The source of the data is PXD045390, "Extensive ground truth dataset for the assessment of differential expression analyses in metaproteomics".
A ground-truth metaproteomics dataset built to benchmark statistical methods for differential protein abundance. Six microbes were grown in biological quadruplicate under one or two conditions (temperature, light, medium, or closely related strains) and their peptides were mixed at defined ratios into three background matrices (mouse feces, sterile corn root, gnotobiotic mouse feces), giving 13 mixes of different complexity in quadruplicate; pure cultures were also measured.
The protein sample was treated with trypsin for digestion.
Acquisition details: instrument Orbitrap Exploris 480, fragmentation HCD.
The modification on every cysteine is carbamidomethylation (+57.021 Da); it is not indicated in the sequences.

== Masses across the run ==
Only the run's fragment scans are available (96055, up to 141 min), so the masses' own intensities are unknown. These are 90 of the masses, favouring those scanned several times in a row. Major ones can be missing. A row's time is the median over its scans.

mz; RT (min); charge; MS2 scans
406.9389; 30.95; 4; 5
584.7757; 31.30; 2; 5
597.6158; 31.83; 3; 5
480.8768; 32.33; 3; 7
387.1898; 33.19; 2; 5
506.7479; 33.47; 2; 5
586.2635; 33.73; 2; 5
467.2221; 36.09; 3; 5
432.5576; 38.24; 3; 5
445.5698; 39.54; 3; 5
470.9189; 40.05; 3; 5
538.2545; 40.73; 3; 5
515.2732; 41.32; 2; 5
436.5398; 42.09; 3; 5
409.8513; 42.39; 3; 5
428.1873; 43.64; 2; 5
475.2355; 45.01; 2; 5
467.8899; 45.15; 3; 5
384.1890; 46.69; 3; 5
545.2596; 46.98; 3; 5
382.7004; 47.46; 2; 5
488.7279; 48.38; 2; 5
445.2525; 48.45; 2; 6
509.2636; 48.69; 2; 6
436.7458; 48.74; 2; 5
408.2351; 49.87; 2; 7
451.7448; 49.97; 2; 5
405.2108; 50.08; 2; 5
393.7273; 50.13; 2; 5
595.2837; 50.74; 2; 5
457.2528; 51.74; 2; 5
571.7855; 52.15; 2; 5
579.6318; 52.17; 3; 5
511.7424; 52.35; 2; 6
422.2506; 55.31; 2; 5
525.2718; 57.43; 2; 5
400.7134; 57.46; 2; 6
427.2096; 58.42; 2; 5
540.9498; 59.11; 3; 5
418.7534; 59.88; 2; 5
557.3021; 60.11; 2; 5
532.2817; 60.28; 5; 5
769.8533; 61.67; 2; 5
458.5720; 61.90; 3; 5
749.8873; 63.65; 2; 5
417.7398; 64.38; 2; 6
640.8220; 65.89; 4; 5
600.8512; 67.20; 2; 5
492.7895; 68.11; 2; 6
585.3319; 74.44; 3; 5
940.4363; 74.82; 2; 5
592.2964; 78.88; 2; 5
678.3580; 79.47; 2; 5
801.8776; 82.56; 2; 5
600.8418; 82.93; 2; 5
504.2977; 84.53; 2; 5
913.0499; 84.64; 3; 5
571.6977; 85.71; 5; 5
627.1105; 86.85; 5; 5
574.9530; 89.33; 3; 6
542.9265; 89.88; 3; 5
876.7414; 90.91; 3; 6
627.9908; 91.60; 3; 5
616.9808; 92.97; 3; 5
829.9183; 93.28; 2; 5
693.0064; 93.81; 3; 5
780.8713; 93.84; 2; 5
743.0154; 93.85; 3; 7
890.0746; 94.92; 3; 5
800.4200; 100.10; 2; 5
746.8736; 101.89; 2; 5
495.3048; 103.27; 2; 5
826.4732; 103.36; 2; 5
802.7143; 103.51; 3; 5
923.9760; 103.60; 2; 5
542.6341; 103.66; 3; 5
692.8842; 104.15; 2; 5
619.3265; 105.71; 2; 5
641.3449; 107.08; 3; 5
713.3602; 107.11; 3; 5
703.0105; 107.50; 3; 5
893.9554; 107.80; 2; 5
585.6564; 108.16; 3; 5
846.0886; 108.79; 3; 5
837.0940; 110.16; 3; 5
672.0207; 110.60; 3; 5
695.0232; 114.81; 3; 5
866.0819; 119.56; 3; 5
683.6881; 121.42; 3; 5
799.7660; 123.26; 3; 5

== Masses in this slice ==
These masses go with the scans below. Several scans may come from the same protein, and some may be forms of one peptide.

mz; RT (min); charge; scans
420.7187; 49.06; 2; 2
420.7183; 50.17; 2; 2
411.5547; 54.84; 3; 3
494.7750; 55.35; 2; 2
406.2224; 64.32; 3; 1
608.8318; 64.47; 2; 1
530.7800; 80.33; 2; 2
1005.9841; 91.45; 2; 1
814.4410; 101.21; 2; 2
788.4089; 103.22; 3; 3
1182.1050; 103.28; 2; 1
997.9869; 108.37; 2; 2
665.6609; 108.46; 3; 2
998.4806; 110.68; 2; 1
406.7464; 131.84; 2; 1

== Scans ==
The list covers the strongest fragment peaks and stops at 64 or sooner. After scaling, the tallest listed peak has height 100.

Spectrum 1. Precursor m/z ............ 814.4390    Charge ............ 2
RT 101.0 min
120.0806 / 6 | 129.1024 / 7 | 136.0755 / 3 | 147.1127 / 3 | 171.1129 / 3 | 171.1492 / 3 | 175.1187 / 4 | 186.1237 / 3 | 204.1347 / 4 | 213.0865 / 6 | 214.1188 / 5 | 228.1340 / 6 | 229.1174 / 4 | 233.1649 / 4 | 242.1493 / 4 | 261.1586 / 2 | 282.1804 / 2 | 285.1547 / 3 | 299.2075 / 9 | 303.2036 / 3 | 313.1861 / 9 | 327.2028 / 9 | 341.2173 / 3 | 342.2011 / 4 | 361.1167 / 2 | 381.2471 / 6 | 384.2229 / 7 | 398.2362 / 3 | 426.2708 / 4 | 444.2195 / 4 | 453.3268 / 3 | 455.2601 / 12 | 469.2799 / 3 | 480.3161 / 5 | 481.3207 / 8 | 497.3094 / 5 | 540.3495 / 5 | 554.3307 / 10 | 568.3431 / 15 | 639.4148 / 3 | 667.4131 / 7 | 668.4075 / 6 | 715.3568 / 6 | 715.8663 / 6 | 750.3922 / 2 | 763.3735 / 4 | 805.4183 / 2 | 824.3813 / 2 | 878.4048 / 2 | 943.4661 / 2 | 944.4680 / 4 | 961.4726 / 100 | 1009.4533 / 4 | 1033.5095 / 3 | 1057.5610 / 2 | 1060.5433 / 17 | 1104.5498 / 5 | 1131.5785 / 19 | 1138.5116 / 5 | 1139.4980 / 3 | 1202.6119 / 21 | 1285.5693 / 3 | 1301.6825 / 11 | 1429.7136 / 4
Explained peaks: y1 +R = 175.1187; y6 = 763.3735; y8 +PT = 961.4726; y9 +V = 1060.5433; y10 +A = 1131.5785; y11 +A = 1202.6119; y12 +V = 1301.6825; b2 +IG = 171.1129; b3 +G = 228.1340; b4 +V = 327.2028; b5 +V = 426.2708; b6 +A = 497.3094; b7 +A = 568.3431; b8 +V = 667.4131; y8-H2O = 943.4661; a4 = 299.2075; a7 = 540.3495; a8 = 639.4148; internal GGV = 214.1188; internal VAA = 242.1493; internal GGVV = 313.1861; internal VVAA = 341.2173; imm. F = 120.0806
Rank 1: IGGVVAAVPTPFTENR (99%)

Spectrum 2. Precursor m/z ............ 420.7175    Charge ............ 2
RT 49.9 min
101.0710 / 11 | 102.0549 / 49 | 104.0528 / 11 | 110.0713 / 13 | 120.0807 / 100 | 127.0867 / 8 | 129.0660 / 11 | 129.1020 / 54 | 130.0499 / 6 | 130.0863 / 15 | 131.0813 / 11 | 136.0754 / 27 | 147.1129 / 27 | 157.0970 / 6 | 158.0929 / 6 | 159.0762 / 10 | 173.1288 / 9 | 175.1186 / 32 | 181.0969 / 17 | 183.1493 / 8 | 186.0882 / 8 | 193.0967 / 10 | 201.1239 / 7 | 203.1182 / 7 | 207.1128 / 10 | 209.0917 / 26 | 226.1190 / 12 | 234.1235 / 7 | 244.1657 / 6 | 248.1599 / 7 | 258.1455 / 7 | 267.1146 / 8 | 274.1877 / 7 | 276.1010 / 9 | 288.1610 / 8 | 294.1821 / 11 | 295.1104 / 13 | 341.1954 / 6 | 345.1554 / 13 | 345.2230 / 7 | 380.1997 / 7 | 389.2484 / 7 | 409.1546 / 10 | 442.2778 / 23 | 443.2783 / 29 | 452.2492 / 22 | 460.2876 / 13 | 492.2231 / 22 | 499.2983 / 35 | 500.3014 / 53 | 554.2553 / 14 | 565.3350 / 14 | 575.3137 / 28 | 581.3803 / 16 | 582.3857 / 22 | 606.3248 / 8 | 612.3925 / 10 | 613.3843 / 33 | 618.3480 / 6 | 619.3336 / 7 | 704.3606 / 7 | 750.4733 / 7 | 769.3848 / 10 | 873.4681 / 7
Explained peaks: y1 +K = 147.1129; y2 +T = 248.1599; y4 +GF = 452.2492; y5 +I = 565.3350; y7 +GM[Oxidation] = 769.3848; b2 +AG = 129.0660; b3 +M[Oxidation] = 276.1010; y1-H2O = 129.1020; y1-NH3 = 130.0863; a2 = 101.0710; imm. M = 104.0528; imm. F = 120.0807
Rank 1: AGM[Oxidation]IGFTK (99%)
Another precursor seems to contribute: M[Oxidation]FNFEDANKK (3+, m/z 420.53): b2 = 295.1104; y3 = 389.2484; b3 = 409.1546; y4 = 460.2876; y5 = 575.3137; y6 = 704.3606

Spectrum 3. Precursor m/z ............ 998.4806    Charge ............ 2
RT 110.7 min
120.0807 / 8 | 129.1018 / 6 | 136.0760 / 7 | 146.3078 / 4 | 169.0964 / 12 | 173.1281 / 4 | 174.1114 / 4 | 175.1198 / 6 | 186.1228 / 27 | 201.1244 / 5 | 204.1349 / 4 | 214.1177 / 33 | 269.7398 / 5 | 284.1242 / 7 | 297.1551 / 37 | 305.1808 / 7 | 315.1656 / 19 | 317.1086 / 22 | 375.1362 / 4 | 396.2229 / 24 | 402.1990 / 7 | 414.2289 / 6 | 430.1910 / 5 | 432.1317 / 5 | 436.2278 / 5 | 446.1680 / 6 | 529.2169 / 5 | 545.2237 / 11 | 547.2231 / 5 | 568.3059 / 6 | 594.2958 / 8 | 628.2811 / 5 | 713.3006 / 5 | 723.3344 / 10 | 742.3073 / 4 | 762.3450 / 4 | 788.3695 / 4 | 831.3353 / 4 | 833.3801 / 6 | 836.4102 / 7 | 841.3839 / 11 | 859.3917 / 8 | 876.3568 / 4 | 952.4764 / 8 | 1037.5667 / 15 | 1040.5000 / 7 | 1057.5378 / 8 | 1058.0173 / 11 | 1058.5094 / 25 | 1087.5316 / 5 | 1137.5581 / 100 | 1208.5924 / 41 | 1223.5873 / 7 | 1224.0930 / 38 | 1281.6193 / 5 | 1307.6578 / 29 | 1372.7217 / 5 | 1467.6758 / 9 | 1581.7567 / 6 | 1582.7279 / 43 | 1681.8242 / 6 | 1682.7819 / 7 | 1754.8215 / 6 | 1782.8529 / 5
Explained peaks: y2 +GK = 204.1349; y3 +T = 305.1808; y4 +M = 436.2278; y6 +SA = 594.2958; y7 +E = 723.3344; y8 +I = 836.4102; y10 +GF = 1040.5000; y11 +P = 1137.5581; y12 +A = 1208.5924; y13 +V = 1307.6578; y14 +C = 1467.6758; y15 +N[Deamidated] = 1582.7279; y16 +V = 1681.8242; y16++ = 841.3839; y17 +T = 1782.8529; b2 +NV = 214.1177; b3 +T = 315.1656; b4 +V = 414.2289; b7 +N[Deamidated]CV = 788.3695; b8 +A = 859.3917; y1-H2O = 129.1018; b3-H2O = 297.1551; b4-H2O = 396.2229; a2 = 186.1228; internal AP = 169.0964; internal VT-CO = 173.1281; internal VT = 201.1244; internal N[Deamidated]CVA = 446.1680; imm. F = 120.0807
Rank 1: NVTVN[Deamidated]CVAPGFIESAMTGK (99%)

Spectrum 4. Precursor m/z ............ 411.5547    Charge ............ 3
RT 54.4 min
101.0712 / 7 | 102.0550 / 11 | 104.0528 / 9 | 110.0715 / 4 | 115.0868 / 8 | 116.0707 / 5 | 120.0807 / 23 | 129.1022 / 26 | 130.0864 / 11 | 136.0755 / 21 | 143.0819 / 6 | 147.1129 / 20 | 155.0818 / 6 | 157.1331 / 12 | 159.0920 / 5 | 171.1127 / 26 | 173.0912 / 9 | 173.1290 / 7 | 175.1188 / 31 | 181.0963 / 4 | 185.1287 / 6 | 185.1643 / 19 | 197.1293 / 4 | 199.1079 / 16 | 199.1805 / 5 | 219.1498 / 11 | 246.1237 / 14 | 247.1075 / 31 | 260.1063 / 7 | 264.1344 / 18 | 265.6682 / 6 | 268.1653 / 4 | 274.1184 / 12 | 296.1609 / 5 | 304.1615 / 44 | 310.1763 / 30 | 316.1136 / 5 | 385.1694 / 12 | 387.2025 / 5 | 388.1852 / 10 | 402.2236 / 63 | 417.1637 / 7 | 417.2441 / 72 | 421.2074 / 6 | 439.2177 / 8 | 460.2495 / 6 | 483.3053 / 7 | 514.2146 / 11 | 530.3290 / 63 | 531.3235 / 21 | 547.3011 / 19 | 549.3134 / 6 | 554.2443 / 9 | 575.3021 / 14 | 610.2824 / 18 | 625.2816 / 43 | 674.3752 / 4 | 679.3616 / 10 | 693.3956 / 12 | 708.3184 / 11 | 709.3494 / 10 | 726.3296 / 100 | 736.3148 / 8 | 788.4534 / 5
Explained peaks: y1 +R = 175.1188; y4 +PM[Oxidation]K = 547.3011; y7 +GAI = 788.4534; y8++ +M = 460.2495; y4-CH4SO = 483.3053; b3-H2O = 296.1609; a1 = 102.0550; a2 = 173.0912; imm. M = 104.0528
Rank 1: EAIMGAIPM[Oxidation]KR (90%)

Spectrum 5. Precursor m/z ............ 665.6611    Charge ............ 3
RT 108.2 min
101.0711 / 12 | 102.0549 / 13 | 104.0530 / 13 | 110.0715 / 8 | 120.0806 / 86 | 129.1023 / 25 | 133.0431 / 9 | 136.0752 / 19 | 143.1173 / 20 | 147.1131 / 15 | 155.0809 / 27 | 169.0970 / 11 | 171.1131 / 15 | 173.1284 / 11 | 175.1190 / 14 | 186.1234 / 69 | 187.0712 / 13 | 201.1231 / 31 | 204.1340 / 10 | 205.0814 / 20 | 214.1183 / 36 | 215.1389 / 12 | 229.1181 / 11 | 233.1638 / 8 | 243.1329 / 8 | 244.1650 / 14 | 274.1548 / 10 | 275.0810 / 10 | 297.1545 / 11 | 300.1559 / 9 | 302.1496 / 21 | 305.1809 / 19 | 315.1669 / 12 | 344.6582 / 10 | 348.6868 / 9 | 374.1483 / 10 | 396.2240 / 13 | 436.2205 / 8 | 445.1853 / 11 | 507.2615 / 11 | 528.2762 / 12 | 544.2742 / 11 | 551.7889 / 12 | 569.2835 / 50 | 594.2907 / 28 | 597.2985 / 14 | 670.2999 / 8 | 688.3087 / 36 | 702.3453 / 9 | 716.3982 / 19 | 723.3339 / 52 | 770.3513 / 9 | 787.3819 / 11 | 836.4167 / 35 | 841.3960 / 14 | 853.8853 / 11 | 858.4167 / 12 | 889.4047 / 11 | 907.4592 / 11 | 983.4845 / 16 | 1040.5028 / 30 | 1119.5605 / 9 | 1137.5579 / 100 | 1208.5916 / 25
Compared with scan 3, this peptide measures about 0.99 Da lighter. Shared peaks include scan 3's y3, y4, y6, y7, y8, y10, y11 and y12. Shifted by that mass: scan 3's b7 to 787.3819, b8 to 858.4167.
Explained peaks: y1 +K = 147.1131; y2 +G = 204.1340; y3 +T = 305.1809; y4 +M = 436.2205; y5 +A = 507.2615; y6 +S = 594.2907; y7 +E = 723.3339; y8 +I = 836.4167; y9 +F = 983.4845; y10 +G = 1040.5028; y11 +P = 1137.5579; y11++ = 569.2835; y12 +A = 1208.5916; b2 +NV = 214.1183; b3 +T = 315.1669; b5 +VN = 528.2762; b6 +C = 688.3087; b7 +V = 787.3819; b8 +A = 858.4167; y1-H2O = 129.1023; y11-H2O = 1119.5605; b3-H2O = 297.1545; b4-H2O = 396.2240; b6-H2O = 670.2999; b7-NH3 = 770.3513; b8-NH3 = 841.3960; a2 = 186.1234; internal VA-CO = 143.1173; internal PG = 155.0809; internal AP = 169.0970; internal VA = 171.1131; internal VT-CO = 173.1284; internal VT = 201.1231; internal IE-CO = 215.1389; internal IE = 243.1329; internal NC = 275.0810; internal PGF = 302.1496; internal VNC = 374.1483; internal NCVA = 445.1853; internal PGFIE = 544.2742; imm. E = 102.0549; imm. M = 104.0530; imm. F = 120.0806; imm. C(cam) = 133.0431
Rank 1: NVTVNCVAPGFIESAMTGK (99%)

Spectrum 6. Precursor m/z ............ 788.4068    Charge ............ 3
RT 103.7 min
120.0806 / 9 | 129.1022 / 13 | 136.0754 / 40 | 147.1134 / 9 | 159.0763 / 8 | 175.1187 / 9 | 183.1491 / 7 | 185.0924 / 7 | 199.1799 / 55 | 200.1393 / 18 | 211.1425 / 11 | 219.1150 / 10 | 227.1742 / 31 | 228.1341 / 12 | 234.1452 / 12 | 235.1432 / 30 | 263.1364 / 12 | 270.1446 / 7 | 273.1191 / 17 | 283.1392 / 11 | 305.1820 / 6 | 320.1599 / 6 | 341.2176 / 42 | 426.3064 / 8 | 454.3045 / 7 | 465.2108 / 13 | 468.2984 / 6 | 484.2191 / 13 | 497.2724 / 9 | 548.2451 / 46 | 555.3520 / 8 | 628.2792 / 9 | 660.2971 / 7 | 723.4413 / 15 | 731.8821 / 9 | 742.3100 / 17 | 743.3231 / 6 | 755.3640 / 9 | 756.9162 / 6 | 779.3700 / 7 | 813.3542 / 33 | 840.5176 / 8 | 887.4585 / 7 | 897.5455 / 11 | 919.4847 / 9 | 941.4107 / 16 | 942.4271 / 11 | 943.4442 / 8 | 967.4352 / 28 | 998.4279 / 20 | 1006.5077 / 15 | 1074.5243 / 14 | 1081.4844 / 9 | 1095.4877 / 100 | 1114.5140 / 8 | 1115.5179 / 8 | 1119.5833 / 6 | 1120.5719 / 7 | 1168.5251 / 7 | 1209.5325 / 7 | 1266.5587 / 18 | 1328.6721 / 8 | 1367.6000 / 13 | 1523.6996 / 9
Explained peaks: y1 +K = 147.1134; y2 +S = 234.1452; y3 +A = 305.1820; y4 +C = 465.2108; y5 +Y = 628.2792; y6 +N = 742.3100; y7 +A = 813.3542; y8 +Q = 941.4107; y9 +G = 998.4279; y10 +P = 1095.4877; y10++ = 548.2451; y11 +N = 1209.5325; y12 +G = 1266.5587; y13 +T = 1367.6000; y15 +GV = 1523.6996; b2 +II = 227.1742; b3 +N = 341.2176; b4 +I = 454.3045; b5 +T = 555.3520; b8 +SVV = 840.5176; b9 +G = 897.5455; y1-H2O = 129.1022; b7-H2O = 723.4413; a2 = 199.1799; a4 = 426.3064; internal TG = 159.0763; internal IN-CO = 200.1393; internal IN = 228.1341; internal TGN = 273.1191; internal PGQ = 283.1392; imm. Y = 136.0754
Rank 1: IINITSVVGVTGNPGQANYCASK (99%)

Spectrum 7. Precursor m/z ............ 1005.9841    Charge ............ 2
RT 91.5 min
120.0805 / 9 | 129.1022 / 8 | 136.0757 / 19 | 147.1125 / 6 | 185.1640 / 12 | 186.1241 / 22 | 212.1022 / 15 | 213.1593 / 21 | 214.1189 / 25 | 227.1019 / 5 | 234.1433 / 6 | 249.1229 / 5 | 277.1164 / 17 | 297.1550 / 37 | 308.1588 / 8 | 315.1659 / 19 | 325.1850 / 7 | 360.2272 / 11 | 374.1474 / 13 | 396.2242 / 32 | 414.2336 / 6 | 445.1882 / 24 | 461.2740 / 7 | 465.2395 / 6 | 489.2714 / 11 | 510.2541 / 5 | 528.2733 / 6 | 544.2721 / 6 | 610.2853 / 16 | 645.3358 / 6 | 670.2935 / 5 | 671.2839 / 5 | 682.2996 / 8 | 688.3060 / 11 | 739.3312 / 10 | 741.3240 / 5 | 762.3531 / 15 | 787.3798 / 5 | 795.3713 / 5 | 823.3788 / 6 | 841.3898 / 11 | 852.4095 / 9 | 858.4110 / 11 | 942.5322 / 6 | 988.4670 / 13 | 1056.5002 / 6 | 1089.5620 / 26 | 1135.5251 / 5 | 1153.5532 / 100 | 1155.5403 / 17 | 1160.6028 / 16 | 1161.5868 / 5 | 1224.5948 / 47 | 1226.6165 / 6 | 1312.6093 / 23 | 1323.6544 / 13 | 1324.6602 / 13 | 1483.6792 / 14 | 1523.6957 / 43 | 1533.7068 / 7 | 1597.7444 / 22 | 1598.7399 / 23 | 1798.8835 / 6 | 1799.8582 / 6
Against scan 5, the neutral mass is about 15.99 Da heavier. Shared peaks include that scan's b2, b3, b5, b6, b7, b8 and y1. Moved by the same mass: scan 5's y6 to 610.2853, y7 to 739.3312, y8 to 852.4095, y10 to 1056.5002, y11 to 1153.5532.
Explained peaks: y1 +K = 147.1125; y6 = 610.2853; y7 +E = 739.3312; y8 +I = 852.4095; y10 +GF = 1056.5002; y11 +P = 1153.5532; y12 +A = 1224.5948; y13 +V = 1323.6544; y14 +C = 1483.6792; y15 +N = 1597.7444; b2 +NV = 214.1189; b3 +T = 315.1659; b4 +V = 414.2336; b5 +N = 528.2733; b6 +C = 688.3060; b7 +V = 787.3798; b8 +A = 858.4110; y1-H2O = 129.1022; y11-CH4SO = 1089.5620; b3-H2O = 297.1550; b4-H2O = 396.2242; b6-H2O = 670.2935; b6-NH3 = 671.2839; b8-NH3 = 841.3898; a2 = 186.1241; internal VAPG = 325.1850; internal VNC = 374.1474; internal NCVA = 445.1882; internal PGFIE = 544.2721; imm. F = 120.0805; y13 M+1 = 1324.6602; y15 M+1 = 1598.7399
Rank 1: NVTVNCVAPGFIESAM[Oxidation]TGK (99%)

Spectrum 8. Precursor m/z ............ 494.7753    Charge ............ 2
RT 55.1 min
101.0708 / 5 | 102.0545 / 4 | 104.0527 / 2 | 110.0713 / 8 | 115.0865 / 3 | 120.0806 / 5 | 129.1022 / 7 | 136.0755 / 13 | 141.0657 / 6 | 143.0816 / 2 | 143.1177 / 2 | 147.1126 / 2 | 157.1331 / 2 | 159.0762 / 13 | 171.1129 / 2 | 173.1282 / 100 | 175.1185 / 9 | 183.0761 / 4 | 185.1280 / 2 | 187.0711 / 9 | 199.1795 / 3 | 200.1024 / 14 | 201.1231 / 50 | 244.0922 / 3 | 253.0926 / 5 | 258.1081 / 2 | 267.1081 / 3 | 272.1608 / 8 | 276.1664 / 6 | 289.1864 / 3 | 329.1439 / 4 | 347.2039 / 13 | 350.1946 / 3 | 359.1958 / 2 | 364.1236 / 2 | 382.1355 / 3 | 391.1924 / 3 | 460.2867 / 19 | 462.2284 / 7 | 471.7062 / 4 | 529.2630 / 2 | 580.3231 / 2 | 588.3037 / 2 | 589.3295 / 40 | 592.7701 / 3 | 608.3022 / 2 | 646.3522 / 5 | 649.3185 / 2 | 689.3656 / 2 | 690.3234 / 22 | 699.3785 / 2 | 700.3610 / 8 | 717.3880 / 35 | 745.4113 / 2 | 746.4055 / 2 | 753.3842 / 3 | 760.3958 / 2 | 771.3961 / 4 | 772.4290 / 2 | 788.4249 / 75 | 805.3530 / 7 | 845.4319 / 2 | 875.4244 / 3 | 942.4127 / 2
Explained peaks: y1 +R = 175.1185; y2 +T = 276.1664; y3 +A = 347.2039; y4 +I = 460.2867; y5 +E = 589.3295; y6 +Q = 717.3880; y6++ = 359.1958; y7 +A = 788.4249; b2 +SL = 201.1231; b3 +A = 272.1608; b5 +QE = 529.2630; y6-H2O = 699.3785; y6-NH3 = 700.3610; y6-H2O++ = 350.1946; y7-NH3 = 771.3961; a2 = 173.1282; internal LA-CO = 157.1331; internal LA = 185.1280; internal AQ = 200.1024; internal QE = 258.1081; internal AQE = 329.1439; imm. Q = 101.0708; imm. E = 102.0545
Rank 1: SLAQEIATR (99%)
Another precursor seems to contribute: GEILEHDPMASER (3+, m/z 495.23): b2 = 187.0711; y3 = 391.1924; y4 = 462.2284; y6 = 690.3234; y7 = 805.3530; y8 = 942.4127

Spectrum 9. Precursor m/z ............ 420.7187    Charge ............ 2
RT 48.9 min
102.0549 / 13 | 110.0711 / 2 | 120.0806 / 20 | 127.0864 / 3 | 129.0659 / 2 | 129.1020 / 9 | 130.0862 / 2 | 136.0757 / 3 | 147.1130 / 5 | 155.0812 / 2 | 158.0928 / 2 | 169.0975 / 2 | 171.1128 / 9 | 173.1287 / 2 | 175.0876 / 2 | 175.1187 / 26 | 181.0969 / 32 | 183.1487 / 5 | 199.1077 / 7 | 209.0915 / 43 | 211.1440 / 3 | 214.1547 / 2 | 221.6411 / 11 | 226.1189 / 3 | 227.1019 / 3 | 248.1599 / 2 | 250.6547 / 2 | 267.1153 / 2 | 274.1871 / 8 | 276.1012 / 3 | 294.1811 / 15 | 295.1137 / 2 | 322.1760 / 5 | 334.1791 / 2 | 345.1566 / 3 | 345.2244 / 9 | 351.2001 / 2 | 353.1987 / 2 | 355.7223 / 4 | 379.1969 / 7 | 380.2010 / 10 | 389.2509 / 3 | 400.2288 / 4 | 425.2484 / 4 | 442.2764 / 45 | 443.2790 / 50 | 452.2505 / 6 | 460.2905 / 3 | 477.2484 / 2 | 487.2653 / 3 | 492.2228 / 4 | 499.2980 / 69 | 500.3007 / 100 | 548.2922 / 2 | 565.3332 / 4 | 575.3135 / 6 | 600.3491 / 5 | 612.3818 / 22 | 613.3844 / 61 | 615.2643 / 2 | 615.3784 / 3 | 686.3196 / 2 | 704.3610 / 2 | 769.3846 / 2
Same precursor as scan 2. Shared peaks include scan 2's b2, b3, y1, y2, y4, y5 and y7.
Explained peaks: y1 +K = 147.1130; y2 +T = 248.1599; y4 +GF = 452.2505; y5 +I = 565.3332; y7 +GM[Oxidation] = 769.3846; b2 +AG = 129.0659; b3 +M[Oxidation] = 276.1012; y1-H2O = 129.1020; y1-NH3 = 130.0862; imm. F = 120.0806
Rank 1: AGM[Oxidation]IGFTK (90%)
Another precursor seems to contribute: EPLGPAVR (2+, m/z 419.74): y1 = 175.1187; b2 = 227.1019; y2 = 274.1871; y3 = 345.2244; y4 = 442.2764; y5 = 499.2980; y6 = 612.3818

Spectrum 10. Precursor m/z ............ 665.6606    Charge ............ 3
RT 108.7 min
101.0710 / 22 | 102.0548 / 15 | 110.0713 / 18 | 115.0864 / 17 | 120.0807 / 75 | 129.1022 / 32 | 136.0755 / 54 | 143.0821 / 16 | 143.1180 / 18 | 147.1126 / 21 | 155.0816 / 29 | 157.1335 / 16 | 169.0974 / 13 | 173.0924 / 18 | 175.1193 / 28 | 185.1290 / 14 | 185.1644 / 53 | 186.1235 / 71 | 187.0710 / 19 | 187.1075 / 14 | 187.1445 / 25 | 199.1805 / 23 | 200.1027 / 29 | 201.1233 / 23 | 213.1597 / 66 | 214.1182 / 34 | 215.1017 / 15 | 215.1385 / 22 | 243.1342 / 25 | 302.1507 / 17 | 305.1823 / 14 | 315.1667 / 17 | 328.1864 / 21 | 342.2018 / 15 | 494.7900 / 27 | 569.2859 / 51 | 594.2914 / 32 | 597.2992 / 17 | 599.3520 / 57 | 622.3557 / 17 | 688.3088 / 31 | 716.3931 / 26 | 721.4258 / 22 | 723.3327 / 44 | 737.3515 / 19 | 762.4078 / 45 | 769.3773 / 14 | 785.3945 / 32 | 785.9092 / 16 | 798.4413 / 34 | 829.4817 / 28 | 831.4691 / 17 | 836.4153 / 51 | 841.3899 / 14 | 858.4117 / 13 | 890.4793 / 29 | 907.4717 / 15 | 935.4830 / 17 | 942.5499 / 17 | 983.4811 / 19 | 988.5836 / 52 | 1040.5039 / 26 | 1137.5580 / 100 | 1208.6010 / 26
The same precursor as scan 5. The peaks in common include that scan's y6, y7, y8, y9, y10, y11, y11++ and y12.
Explained peaks: y1 +K = 147.1126; y3 +TG = 305.1823; y6 +SAM = 594.2914; y7 +E = 723.3327; y8 +I = 836.4153; y9 +F = 983.4811; y10 +G = 1040.5039; y11 +P = 1137.5580; y11++ = 569.2859; y12 +A = 1208.6010; b2 +NV = 214.1182; b3 +T = 315.1667; b6 +VNC = 688.3088; b8 +VA = 858.4117; y1-H2O = 129.1022; y2-NH3 = 187.1075; b8-NH3 = 841.3899; a2 = 186.1235; internal PGF = 302.1507; imm. E = 102.0548; imm. F = 120.0807
Rank 1: NVTVNCVAPGFIESAMTGK (99%)
Another precursor seems to contribute: VLEPGIVFSGLAK (2+, m/z 665.39): b2 = 213.1597; b3 = 342.2018; y6 = 622.3557; y7 = 721.4258; y10 = 988.5836

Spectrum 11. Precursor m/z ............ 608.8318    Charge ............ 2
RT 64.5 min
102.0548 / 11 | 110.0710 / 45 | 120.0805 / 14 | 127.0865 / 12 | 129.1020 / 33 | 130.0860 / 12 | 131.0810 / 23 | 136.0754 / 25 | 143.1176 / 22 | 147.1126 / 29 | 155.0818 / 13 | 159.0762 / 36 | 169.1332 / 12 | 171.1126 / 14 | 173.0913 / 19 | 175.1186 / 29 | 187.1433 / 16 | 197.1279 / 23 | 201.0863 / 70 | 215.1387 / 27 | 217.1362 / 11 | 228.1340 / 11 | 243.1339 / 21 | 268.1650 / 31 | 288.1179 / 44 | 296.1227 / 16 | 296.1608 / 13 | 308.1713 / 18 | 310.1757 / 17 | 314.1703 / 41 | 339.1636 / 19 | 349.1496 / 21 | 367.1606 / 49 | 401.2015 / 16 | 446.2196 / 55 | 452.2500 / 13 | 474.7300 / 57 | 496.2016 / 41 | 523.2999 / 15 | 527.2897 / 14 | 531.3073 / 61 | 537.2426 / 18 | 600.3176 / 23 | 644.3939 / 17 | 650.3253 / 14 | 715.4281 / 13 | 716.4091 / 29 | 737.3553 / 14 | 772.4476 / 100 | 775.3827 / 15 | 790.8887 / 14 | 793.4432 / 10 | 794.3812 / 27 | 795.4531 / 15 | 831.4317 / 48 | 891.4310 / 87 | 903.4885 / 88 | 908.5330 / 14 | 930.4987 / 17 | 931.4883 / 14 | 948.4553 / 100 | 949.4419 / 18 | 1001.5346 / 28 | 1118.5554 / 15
Against scan 4, this peptide measures about 15.99 Da lighter. Shared peaks include that scan's y1. Moved by the same mass, divided by the ion's charge: scan 4's y4 to 531.3073, y7 to 772.4476, y8++ to 452.2500.
Explained peaks: y1 +R = 175.1186; y4 +PMK = 531.3073; y5 +I = 644.3939; y6 +A = 715.4281; y7 +G = 772.4476; y8 +M = 903.4885; y8++ = 452.2500; b2 +EA = 201.0863; b3 +I = 314.1703; b3-H2O = 296.1608; a1 = 102.0548; a2 = 173.0913; prec-NH3++ = 600.3176
Rank 1: EAIMGAIPMKR (99%)
Another precursor seems to contribute: VGIGPGSICTTR (2+, m/z 609.32): y4 = 537.2426; y5 = 650.3253; y6 = 737.3553; y7 = 794.3812; y8 = 891.4310; y9 = 948.4553; y11 = 1118.5554

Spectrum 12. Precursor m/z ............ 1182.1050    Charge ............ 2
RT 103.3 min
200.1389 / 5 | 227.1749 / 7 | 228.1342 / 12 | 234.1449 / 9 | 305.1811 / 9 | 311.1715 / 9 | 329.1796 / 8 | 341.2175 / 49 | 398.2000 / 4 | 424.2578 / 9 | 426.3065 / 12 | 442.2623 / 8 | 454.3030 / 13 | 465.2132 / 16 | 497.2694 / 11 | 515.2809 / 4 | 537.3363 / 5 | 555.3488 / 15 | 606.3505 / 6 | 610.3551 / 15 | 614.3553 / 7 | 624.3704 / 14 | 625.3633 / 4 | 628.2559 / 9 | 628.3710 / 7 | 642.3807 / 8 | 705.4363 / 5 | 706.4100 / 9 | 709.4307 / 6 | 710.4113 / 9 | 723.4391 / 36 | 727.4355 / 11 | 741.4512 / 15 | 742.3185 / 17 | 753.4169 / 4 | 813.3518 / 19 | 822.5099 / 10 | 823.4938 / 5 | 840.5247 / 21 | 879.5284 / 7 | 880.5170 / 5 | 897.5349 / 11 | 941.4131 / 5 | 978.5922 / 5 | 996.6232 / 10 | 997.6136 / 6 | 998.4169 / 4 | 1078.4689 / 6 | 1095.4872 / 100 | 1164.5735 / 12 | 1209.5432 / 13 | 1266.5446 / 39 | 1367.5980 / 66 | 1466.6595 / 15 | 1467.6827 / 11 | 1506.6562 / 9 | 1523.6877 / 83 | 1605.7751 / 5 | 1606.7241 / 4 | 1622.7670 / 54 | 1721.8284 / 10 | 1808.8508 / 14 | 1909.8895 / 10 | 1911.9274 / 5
Same neutral mass as scan 6, at another charge and at about the same time. The peaks in common include scan 6's y7, y8, y9, y10, y11, y12, y13 and y15.
Explained peaks: y2 +SK = 234.1449; y3 +A = 305.1811; y4 +C = 465.2132; y6 +NY = 742.3185; y7 +A = 813.3518; y8 +Q = 941.4131; y9 +G = 998.4169; y10 +P = 1095.4872; y11 +N = 1209.5432; y12 +G = 1266.5446; y13 +T = 1367.5980; y14 +V = 1466.6595; y15 +G = 1523.6877; y16 +V = 1622.7670; y17 +V = 1721.8284; y18 +S = 1808.8508; y19 +T = 1909.8895; b2 +II = 227.1749; b3 +N = 341.2175; b4 +I = 454.3030; b5 +T = 555.3488; b6 +S = 642.3807; b7 +V = 741.4512; b8 +V = 840.5247; b9 +G = 897.5349; b10 +V = 996.6232; y10-NH3 = 1078.4689; y15-NH3 = 1506.6562; b5-H2O = 537.3363; b6-H2O = 624.3704; b6-NH3 = 625.3633; b7-H2O = 723.4391; b8-H2O = 822.5099; b8-NH3 = 823.4938; b9-H2O = 879.5284; b9-NH3 = 880.5170; b10-H2O = 978.5922; a4 = 426.3065; internal IN-CO = 200.1389; internal IN = 228.1342; internal NIT-H2O = 311.1715; internal NIT = 329.1796; internal INIT = 442.2623
Rank 1: IINITSVVGVTGNPGQANYCASK (99%)

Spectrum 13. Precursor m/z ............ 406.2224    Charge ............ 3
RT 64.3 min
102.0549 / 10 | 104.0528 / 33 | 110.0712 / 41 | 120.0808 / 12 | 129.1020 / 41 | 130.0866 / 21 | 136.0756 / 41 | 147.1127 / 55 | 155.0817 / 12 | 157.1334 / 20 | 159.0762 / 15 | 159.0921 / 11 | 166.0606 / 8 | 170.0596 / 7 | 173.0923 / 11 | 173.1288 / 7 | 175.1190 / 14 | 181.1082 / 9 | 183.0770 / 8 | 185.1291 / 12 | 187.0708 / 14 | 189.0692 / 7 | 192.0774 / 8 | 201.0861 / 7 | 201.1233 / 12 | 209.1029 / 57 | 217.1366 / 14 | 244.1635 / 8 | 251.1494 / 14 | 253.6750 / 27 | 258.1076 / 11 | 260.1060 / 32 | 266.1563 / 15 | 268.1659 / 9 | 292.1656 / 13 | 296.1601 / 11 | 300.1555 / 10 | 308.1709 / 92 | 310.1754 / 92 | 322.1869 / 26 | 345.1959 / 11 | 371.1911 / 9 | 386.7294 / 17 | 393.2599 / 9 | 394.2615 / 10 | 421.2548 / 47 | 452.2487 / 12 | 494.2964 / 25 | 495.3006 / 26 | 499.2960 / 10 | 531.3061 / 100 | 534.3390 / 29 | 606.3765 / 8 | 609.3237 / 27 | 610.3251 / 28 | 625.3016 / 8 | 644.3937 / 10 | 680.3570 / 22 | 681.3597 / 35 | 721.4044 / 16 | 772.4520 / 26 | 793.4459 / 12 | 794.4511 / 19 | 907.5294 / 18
The same neutral mass as scan 11, in a different charge state and at about the same time. The peaks in common include scan 11's b2, y1, y4, y5, y7 and y8++.
Explained peaks: y1 +R = 175.1190; y4 +PMK = 531.3061; y4++ = 266.1563; y5 +I = 644.3937; y7 +GA = 772.4520; y7++ = 386.7294; y8++ +M = 452.2487; b2 +EA = 201.0861; b2-H2O = 183.0770; b3-H2O = 296.1601; a1 = 102.0549; a2 = 173.0923; imm. M = 104.0528
Rank 1: EAIMGAIPMKR (99%)
Another precursor seems to contribute: VAHIIADAIYK (3+, m/z 405.23): y1 = 147.1127; b3 = 308.1709; y2 = 310.1754; b4 = 421.2548; y4 = 494.2964; b5 = 534.3390; y5 = 609.3237; y6 = 680.3570; y7 = 793.4459

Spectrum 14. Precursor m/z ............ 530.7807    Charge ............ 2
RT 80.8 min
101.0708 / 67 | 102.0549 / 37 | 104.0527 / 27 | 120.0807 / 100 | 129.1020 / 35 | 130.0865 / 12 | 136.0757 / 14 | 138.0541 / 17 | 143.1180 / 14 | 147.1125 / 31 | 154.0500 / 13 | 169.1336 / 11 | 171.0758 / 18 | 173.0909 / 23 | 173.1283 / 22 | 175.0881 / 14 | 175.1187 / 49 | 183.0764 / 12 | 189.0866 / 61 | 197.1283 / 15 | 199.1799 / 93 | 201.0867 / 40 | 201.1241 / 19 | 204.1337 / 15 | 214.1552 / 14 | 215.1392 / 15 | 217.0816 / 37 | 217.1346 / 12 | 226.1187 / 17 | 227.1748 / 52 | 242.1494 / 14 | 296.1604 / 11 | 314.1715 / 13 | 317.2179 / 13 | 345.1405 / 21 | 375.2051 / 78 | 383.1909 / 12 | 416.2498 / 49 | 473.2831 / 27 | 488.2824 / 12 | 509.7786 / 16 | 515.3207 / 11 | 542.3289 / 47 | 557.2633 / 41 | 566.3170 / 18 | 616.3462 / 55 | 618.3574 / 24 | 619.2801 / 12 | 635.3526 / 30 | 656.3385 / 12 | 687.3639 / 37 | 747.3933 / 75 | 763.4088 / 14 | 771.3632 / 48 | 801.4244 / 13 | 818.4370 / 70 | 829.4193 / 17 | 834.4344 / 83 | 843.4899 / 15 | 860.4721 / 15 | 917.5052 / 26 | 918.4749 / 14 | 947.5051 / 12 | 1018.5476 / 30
Against scan 13, this peptide measures about 156.10 Da lighter. Recurring here: that scan's b2. Moved by the same mass: scan 13's y4 to 375.2051 (y3 here), y7 to 616.3462 (y6 here).
Explained peaks: y1 +K = 147.1125; y3 +PM = 375.2051; y6 +GAI = 616.3462; y7 +M = 747.3933; y8 +I = 860.4721; b2 +EA = 201.0867; b3 +I = 314.1715; y1-H2O = 129.1020; y1-NH3 = 130.0865; b2-H2O = 183.0764; b3-H2O = 296.1604; a1 = 102.0549; a2 = 173.0909; internal GAI = 242.1494; imm. M = 104.0527
Rank 1: EAIMGAIPMK (99%)
Another precursor seems to contribute: DRGVEVDFEPQLGK (3+, m/z 530.27): y2 = 204.1337; y3 = 317.2179; y5 = 542.3289; b5 = 557.2633; b6 = 656.3385; b7 = 771.3632; y7 = 818.4370

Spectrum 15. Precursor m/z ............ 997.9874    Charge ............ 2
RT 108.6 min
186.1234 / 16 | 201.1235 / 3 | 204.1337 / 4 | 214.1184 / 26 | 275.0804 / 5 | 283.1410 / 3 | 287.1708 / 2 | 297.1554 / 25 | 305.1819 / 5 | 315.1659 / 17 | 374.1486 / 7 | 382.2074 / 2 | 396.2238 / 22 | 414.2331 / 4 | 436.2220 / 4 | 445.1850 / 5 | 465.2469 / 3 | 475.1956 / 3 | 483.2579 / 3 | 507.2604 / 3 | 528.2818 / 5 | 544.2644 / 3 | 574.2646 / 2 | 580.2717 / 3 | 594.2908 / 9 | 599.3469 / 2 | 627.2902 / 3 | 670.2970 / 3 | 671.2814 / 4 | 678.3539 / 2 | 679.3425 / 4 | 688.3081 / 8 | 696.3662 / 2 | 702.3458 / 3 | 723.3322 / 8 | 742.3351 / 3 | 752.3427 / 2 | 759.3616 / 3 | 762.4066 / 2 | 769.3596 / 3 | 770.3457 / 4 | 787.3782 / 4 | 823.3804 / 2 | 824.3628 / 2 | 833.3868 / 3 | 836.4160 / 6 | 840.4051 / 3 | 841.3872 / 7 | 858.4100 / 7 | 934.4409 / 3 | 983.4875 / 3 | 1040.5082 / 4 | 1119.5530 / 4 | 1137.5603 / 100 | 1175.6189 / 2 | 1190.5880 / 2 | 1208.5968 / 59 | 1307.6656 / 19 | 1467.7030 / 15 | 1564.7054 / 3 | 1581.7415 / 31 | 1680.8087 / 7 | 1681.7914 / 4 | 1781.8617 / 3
The same neutral mass as scan 10, at another charge and at about the same time. Recurring here: scan 10's y3, y6, y7, y8, y9, y10, y11 and y12.
Explained peaks: y2 +GK = 204.1337; y3 +T = 305.1819; y4 +M = 436.2220; y5 +A = 507.2604; y6 +S = 594.2908; y7 +E = 723.3322; y8 +I = 836.4160; y9 +F = 983.4875; y10 +G = 1040.5082; y11 +P = 1137.5603; y12 +A = 1208.5968; y13 +V = 1307.6656; y14 +C = 1467.7030; y15 +N = 1581.7415; y16 +V = 1680.8087; y17 +T = 1781.8617; b2 +NV = 214.1184; b3 +T = 315.1659; b4 +V = 414.2331; b5 +N = 528.2818; b6 +C = 688.3081; b7 +V = 787.3782; b8 +A = 858.4100; y11-H2O = 1119.5530; y12-H2O = 1190.5880; y15-NH3 = 1564.7054; b3-H2O = 297.1554; b4-H2O = 396.2238; b6-H2O = 670.2970; b6-NH3 = 671.2814; b7-H2O = 769.3596; b7-NH3 = 770.3457; b8-H2O = 840.4051; b8-NH3 = 841.3872; a2 = 186.1234; a3 = 287.1708; internal VT = 201.1235; internal NC = 275.0804; internal VNC = 374.1486; internal NCVA = 445.1850; internal TVNC = 475.1956
Rank 1: NVTVNCVAPGFIESAMTGK (99%)

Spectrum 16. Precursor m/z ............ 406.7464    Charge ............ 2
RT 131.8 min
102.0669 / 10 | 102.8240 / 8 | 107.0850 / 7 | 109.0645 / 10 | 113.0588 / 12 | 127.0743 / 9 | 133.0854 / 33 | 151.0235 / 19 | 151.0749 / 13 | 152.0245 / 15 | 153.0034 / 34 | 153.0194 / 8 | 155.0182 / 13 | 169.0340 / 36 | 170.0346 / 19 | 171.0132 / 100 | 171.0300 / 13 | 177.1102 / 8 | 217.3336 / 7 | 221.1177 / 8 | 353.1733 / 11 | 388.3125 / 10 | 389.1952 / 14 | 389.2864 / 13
Explained peaks: -
Rank 1: unknown

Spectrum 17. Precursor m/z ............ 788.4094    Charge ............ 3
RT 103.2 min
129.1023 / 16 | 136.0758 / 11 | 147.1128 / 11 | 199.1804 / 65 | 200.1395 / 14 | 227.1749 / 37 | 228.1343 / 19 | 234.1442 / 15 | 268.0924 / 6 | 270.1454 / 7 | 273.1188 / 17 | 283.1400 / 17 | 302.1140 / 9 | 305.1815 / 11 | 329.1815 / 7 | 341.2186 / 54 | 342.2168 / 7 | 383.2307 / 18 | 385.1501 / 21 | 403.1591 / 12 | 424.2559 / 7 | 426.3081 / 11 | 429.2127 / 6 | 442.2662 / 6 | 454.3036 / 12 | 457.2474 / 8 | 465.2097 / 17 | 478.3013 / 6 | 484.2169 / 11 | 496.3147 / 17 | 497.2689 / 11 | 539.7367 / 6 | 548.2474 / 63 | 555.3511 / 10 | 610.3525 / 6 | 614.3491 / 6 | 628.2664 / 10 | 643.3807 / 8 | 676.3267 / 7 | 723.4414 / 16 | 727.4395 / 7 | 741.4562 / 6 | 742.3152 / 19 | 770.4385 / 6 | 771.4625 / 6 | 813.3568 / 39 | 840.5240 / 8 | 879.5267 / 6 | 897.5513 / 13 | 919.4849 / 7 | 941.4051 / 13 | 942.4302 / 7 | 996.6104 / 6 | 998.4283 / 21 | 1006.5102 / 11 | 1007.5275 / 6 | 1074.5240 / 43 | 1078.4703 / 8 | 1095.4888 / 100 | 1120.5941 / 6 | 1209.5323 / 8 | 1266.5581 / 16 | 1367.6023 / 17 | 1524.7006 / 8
Same precursor as scan 6 and at about the same time. Shared peaks include that scan's y7, y8, y9, y10, y10++, y11, y12 and y13.
Explained peaks: y1 +K = 147.1128; y2 +S = 234.1442; y3 +A = 305.1815; y4 +C = 465.2097; y5 +Y = 628.2664; y6 +N = 742.3152; y7 +A = 813.3568; y8 +Q = 941.4051; y9 +G = 998.4283; y10 +P = 1095.4888; y10++ = 548.2474; y11 +N = 1209.5323; y12 +G = 1266.5581; y13 +T = 1367.6023; b2 +II = 227.1749; b3 +N = 341.2186; b4 +I = 454.3036; b5 +T = 555.3511; b7 +SV = 741.4562; b8 +V = 840.5240; b9 +G = 897.5513; b10 +V = 996.6104; y1-H2O = 129.1023; y10-NH3 = 1078.4703; y10-NH3++ = 539.7367; b7-H2O = 723.4414; b9-H2O = 879.5267; a2 = 199.1804; a4 = 426.3081; internal IN-CO = 200.1395; internal IN = 228.1343; internal TGN = 273.1188; internal PGQ = 283.1400; internal NIT = 329.1815; internal INIT = 442.2662; imm. Y = 136.0758
Rank 1: IINITSVVGVTGNPGQANYCASK (99%)

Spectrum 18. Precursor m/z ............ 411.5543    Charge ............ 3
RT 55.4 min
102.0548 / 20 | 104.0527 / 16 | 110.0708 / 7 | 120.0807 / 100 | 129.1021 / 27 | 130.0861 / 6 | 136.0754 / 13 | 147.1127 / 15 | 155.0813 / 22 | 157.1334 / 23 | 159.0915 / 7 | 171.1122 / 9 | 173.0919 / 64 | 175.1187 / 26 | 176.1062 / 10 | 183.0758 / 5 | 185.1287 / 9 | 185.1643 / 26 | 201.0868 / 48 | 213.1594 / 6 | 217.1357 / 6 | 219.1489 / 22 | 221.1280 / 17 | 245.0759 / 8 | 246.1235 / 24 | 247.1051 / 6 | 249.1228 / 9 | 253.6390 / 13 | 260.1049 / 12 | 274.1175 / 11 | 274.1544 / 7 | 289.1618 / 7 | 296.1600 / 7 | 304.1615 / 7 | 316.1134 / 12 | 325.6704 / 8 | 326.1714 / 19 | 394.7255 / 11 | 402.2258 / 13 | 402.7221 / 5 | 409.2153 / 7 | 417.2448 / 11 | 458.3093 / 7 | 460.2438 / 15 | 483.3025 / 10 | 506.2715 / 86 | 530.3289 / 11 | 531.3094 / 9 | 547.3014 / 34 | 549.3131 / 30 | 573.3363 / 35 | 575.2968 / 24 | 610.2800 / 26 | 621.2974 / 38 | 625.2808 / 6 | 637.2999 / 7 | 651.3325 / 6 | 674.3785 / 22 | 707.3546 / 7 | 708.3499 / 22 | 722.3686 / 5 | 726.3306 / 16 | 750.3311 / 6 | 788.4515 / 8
The same precursor as scan 4. Recurring here: scan 4's y1, y4, y7 and y8++.
Explained peaks: y1 +R = 175.1187; y4 +PM[Oxidation]K = 547.3014; y4++ = 274.1544; y7 +GAI = 788.4515; y7++ = 394.7255; y8++ +M = 460.2438; b2 +EA = 201.0868; y4-CH4SO = 483.3025; b2-H2O = 183.0758; b3-H2O = 296.1600; a1 = 102.0548; a2 = 173.0919; internal MGA = 260.1049; imm. M = 104.0527
Rank 1: EAIMGAIPM[Oxidation]KR (99%)

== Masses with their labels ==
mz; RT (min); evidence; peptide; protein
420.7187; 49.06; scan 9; AGM[Oxidation]IGFTK; fabG
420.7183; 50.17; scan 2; AGM[Oxidation]IGFTK; fabG
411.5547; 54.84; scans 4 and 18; EAIMGAIPM[Oxidation]KR; fabG
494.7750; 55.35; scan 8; SLAQEIATR; fabG
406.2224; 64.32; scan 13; EAIMGAIPMKR; fabG
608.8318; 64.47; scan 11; EAIMGAIPMKR; fabG
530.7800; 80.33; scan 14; EAIMGAIPMK; fabG
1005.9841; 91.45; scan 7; NVTVNCVAPGFIESAM[Oxidation]TGK; fabG
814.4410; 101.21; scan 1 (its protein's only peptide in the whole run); IGGVVAAVPTPFTENR; Dihydrodipicolinate synthase (Q1M709) (rests on one peptide)
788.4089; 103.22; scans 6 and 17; IINITSVVGVTGNPGQANYCASK; fabG
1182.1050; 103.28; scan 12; IINITSVVGVTGNPGQANYCASK; fabG
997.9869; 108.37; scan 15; NVTVNCVAPGFIESAMTGK; fabG
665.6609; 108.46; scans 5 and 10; NVTVNCVAPGFIESAMTGK; fabG
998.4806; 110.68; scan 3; NVTVN[Deamidated]CVAPGFIESAMTGK; fabG
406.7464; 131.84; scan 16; unknown; -

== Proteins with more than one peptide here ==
- Scans 2, 3, 4, 5, 6, 7, 8, 9, 10, 11, 12, 13, 14, 15, 17 and 18: 6 peptides of 3-oxoacyl-[acyl-carrier-protein] reductase (fabG, Q1MJ07, Rhizobium johnstonii). These scans cover residues 134-192 and 199-209 of its 245 residues.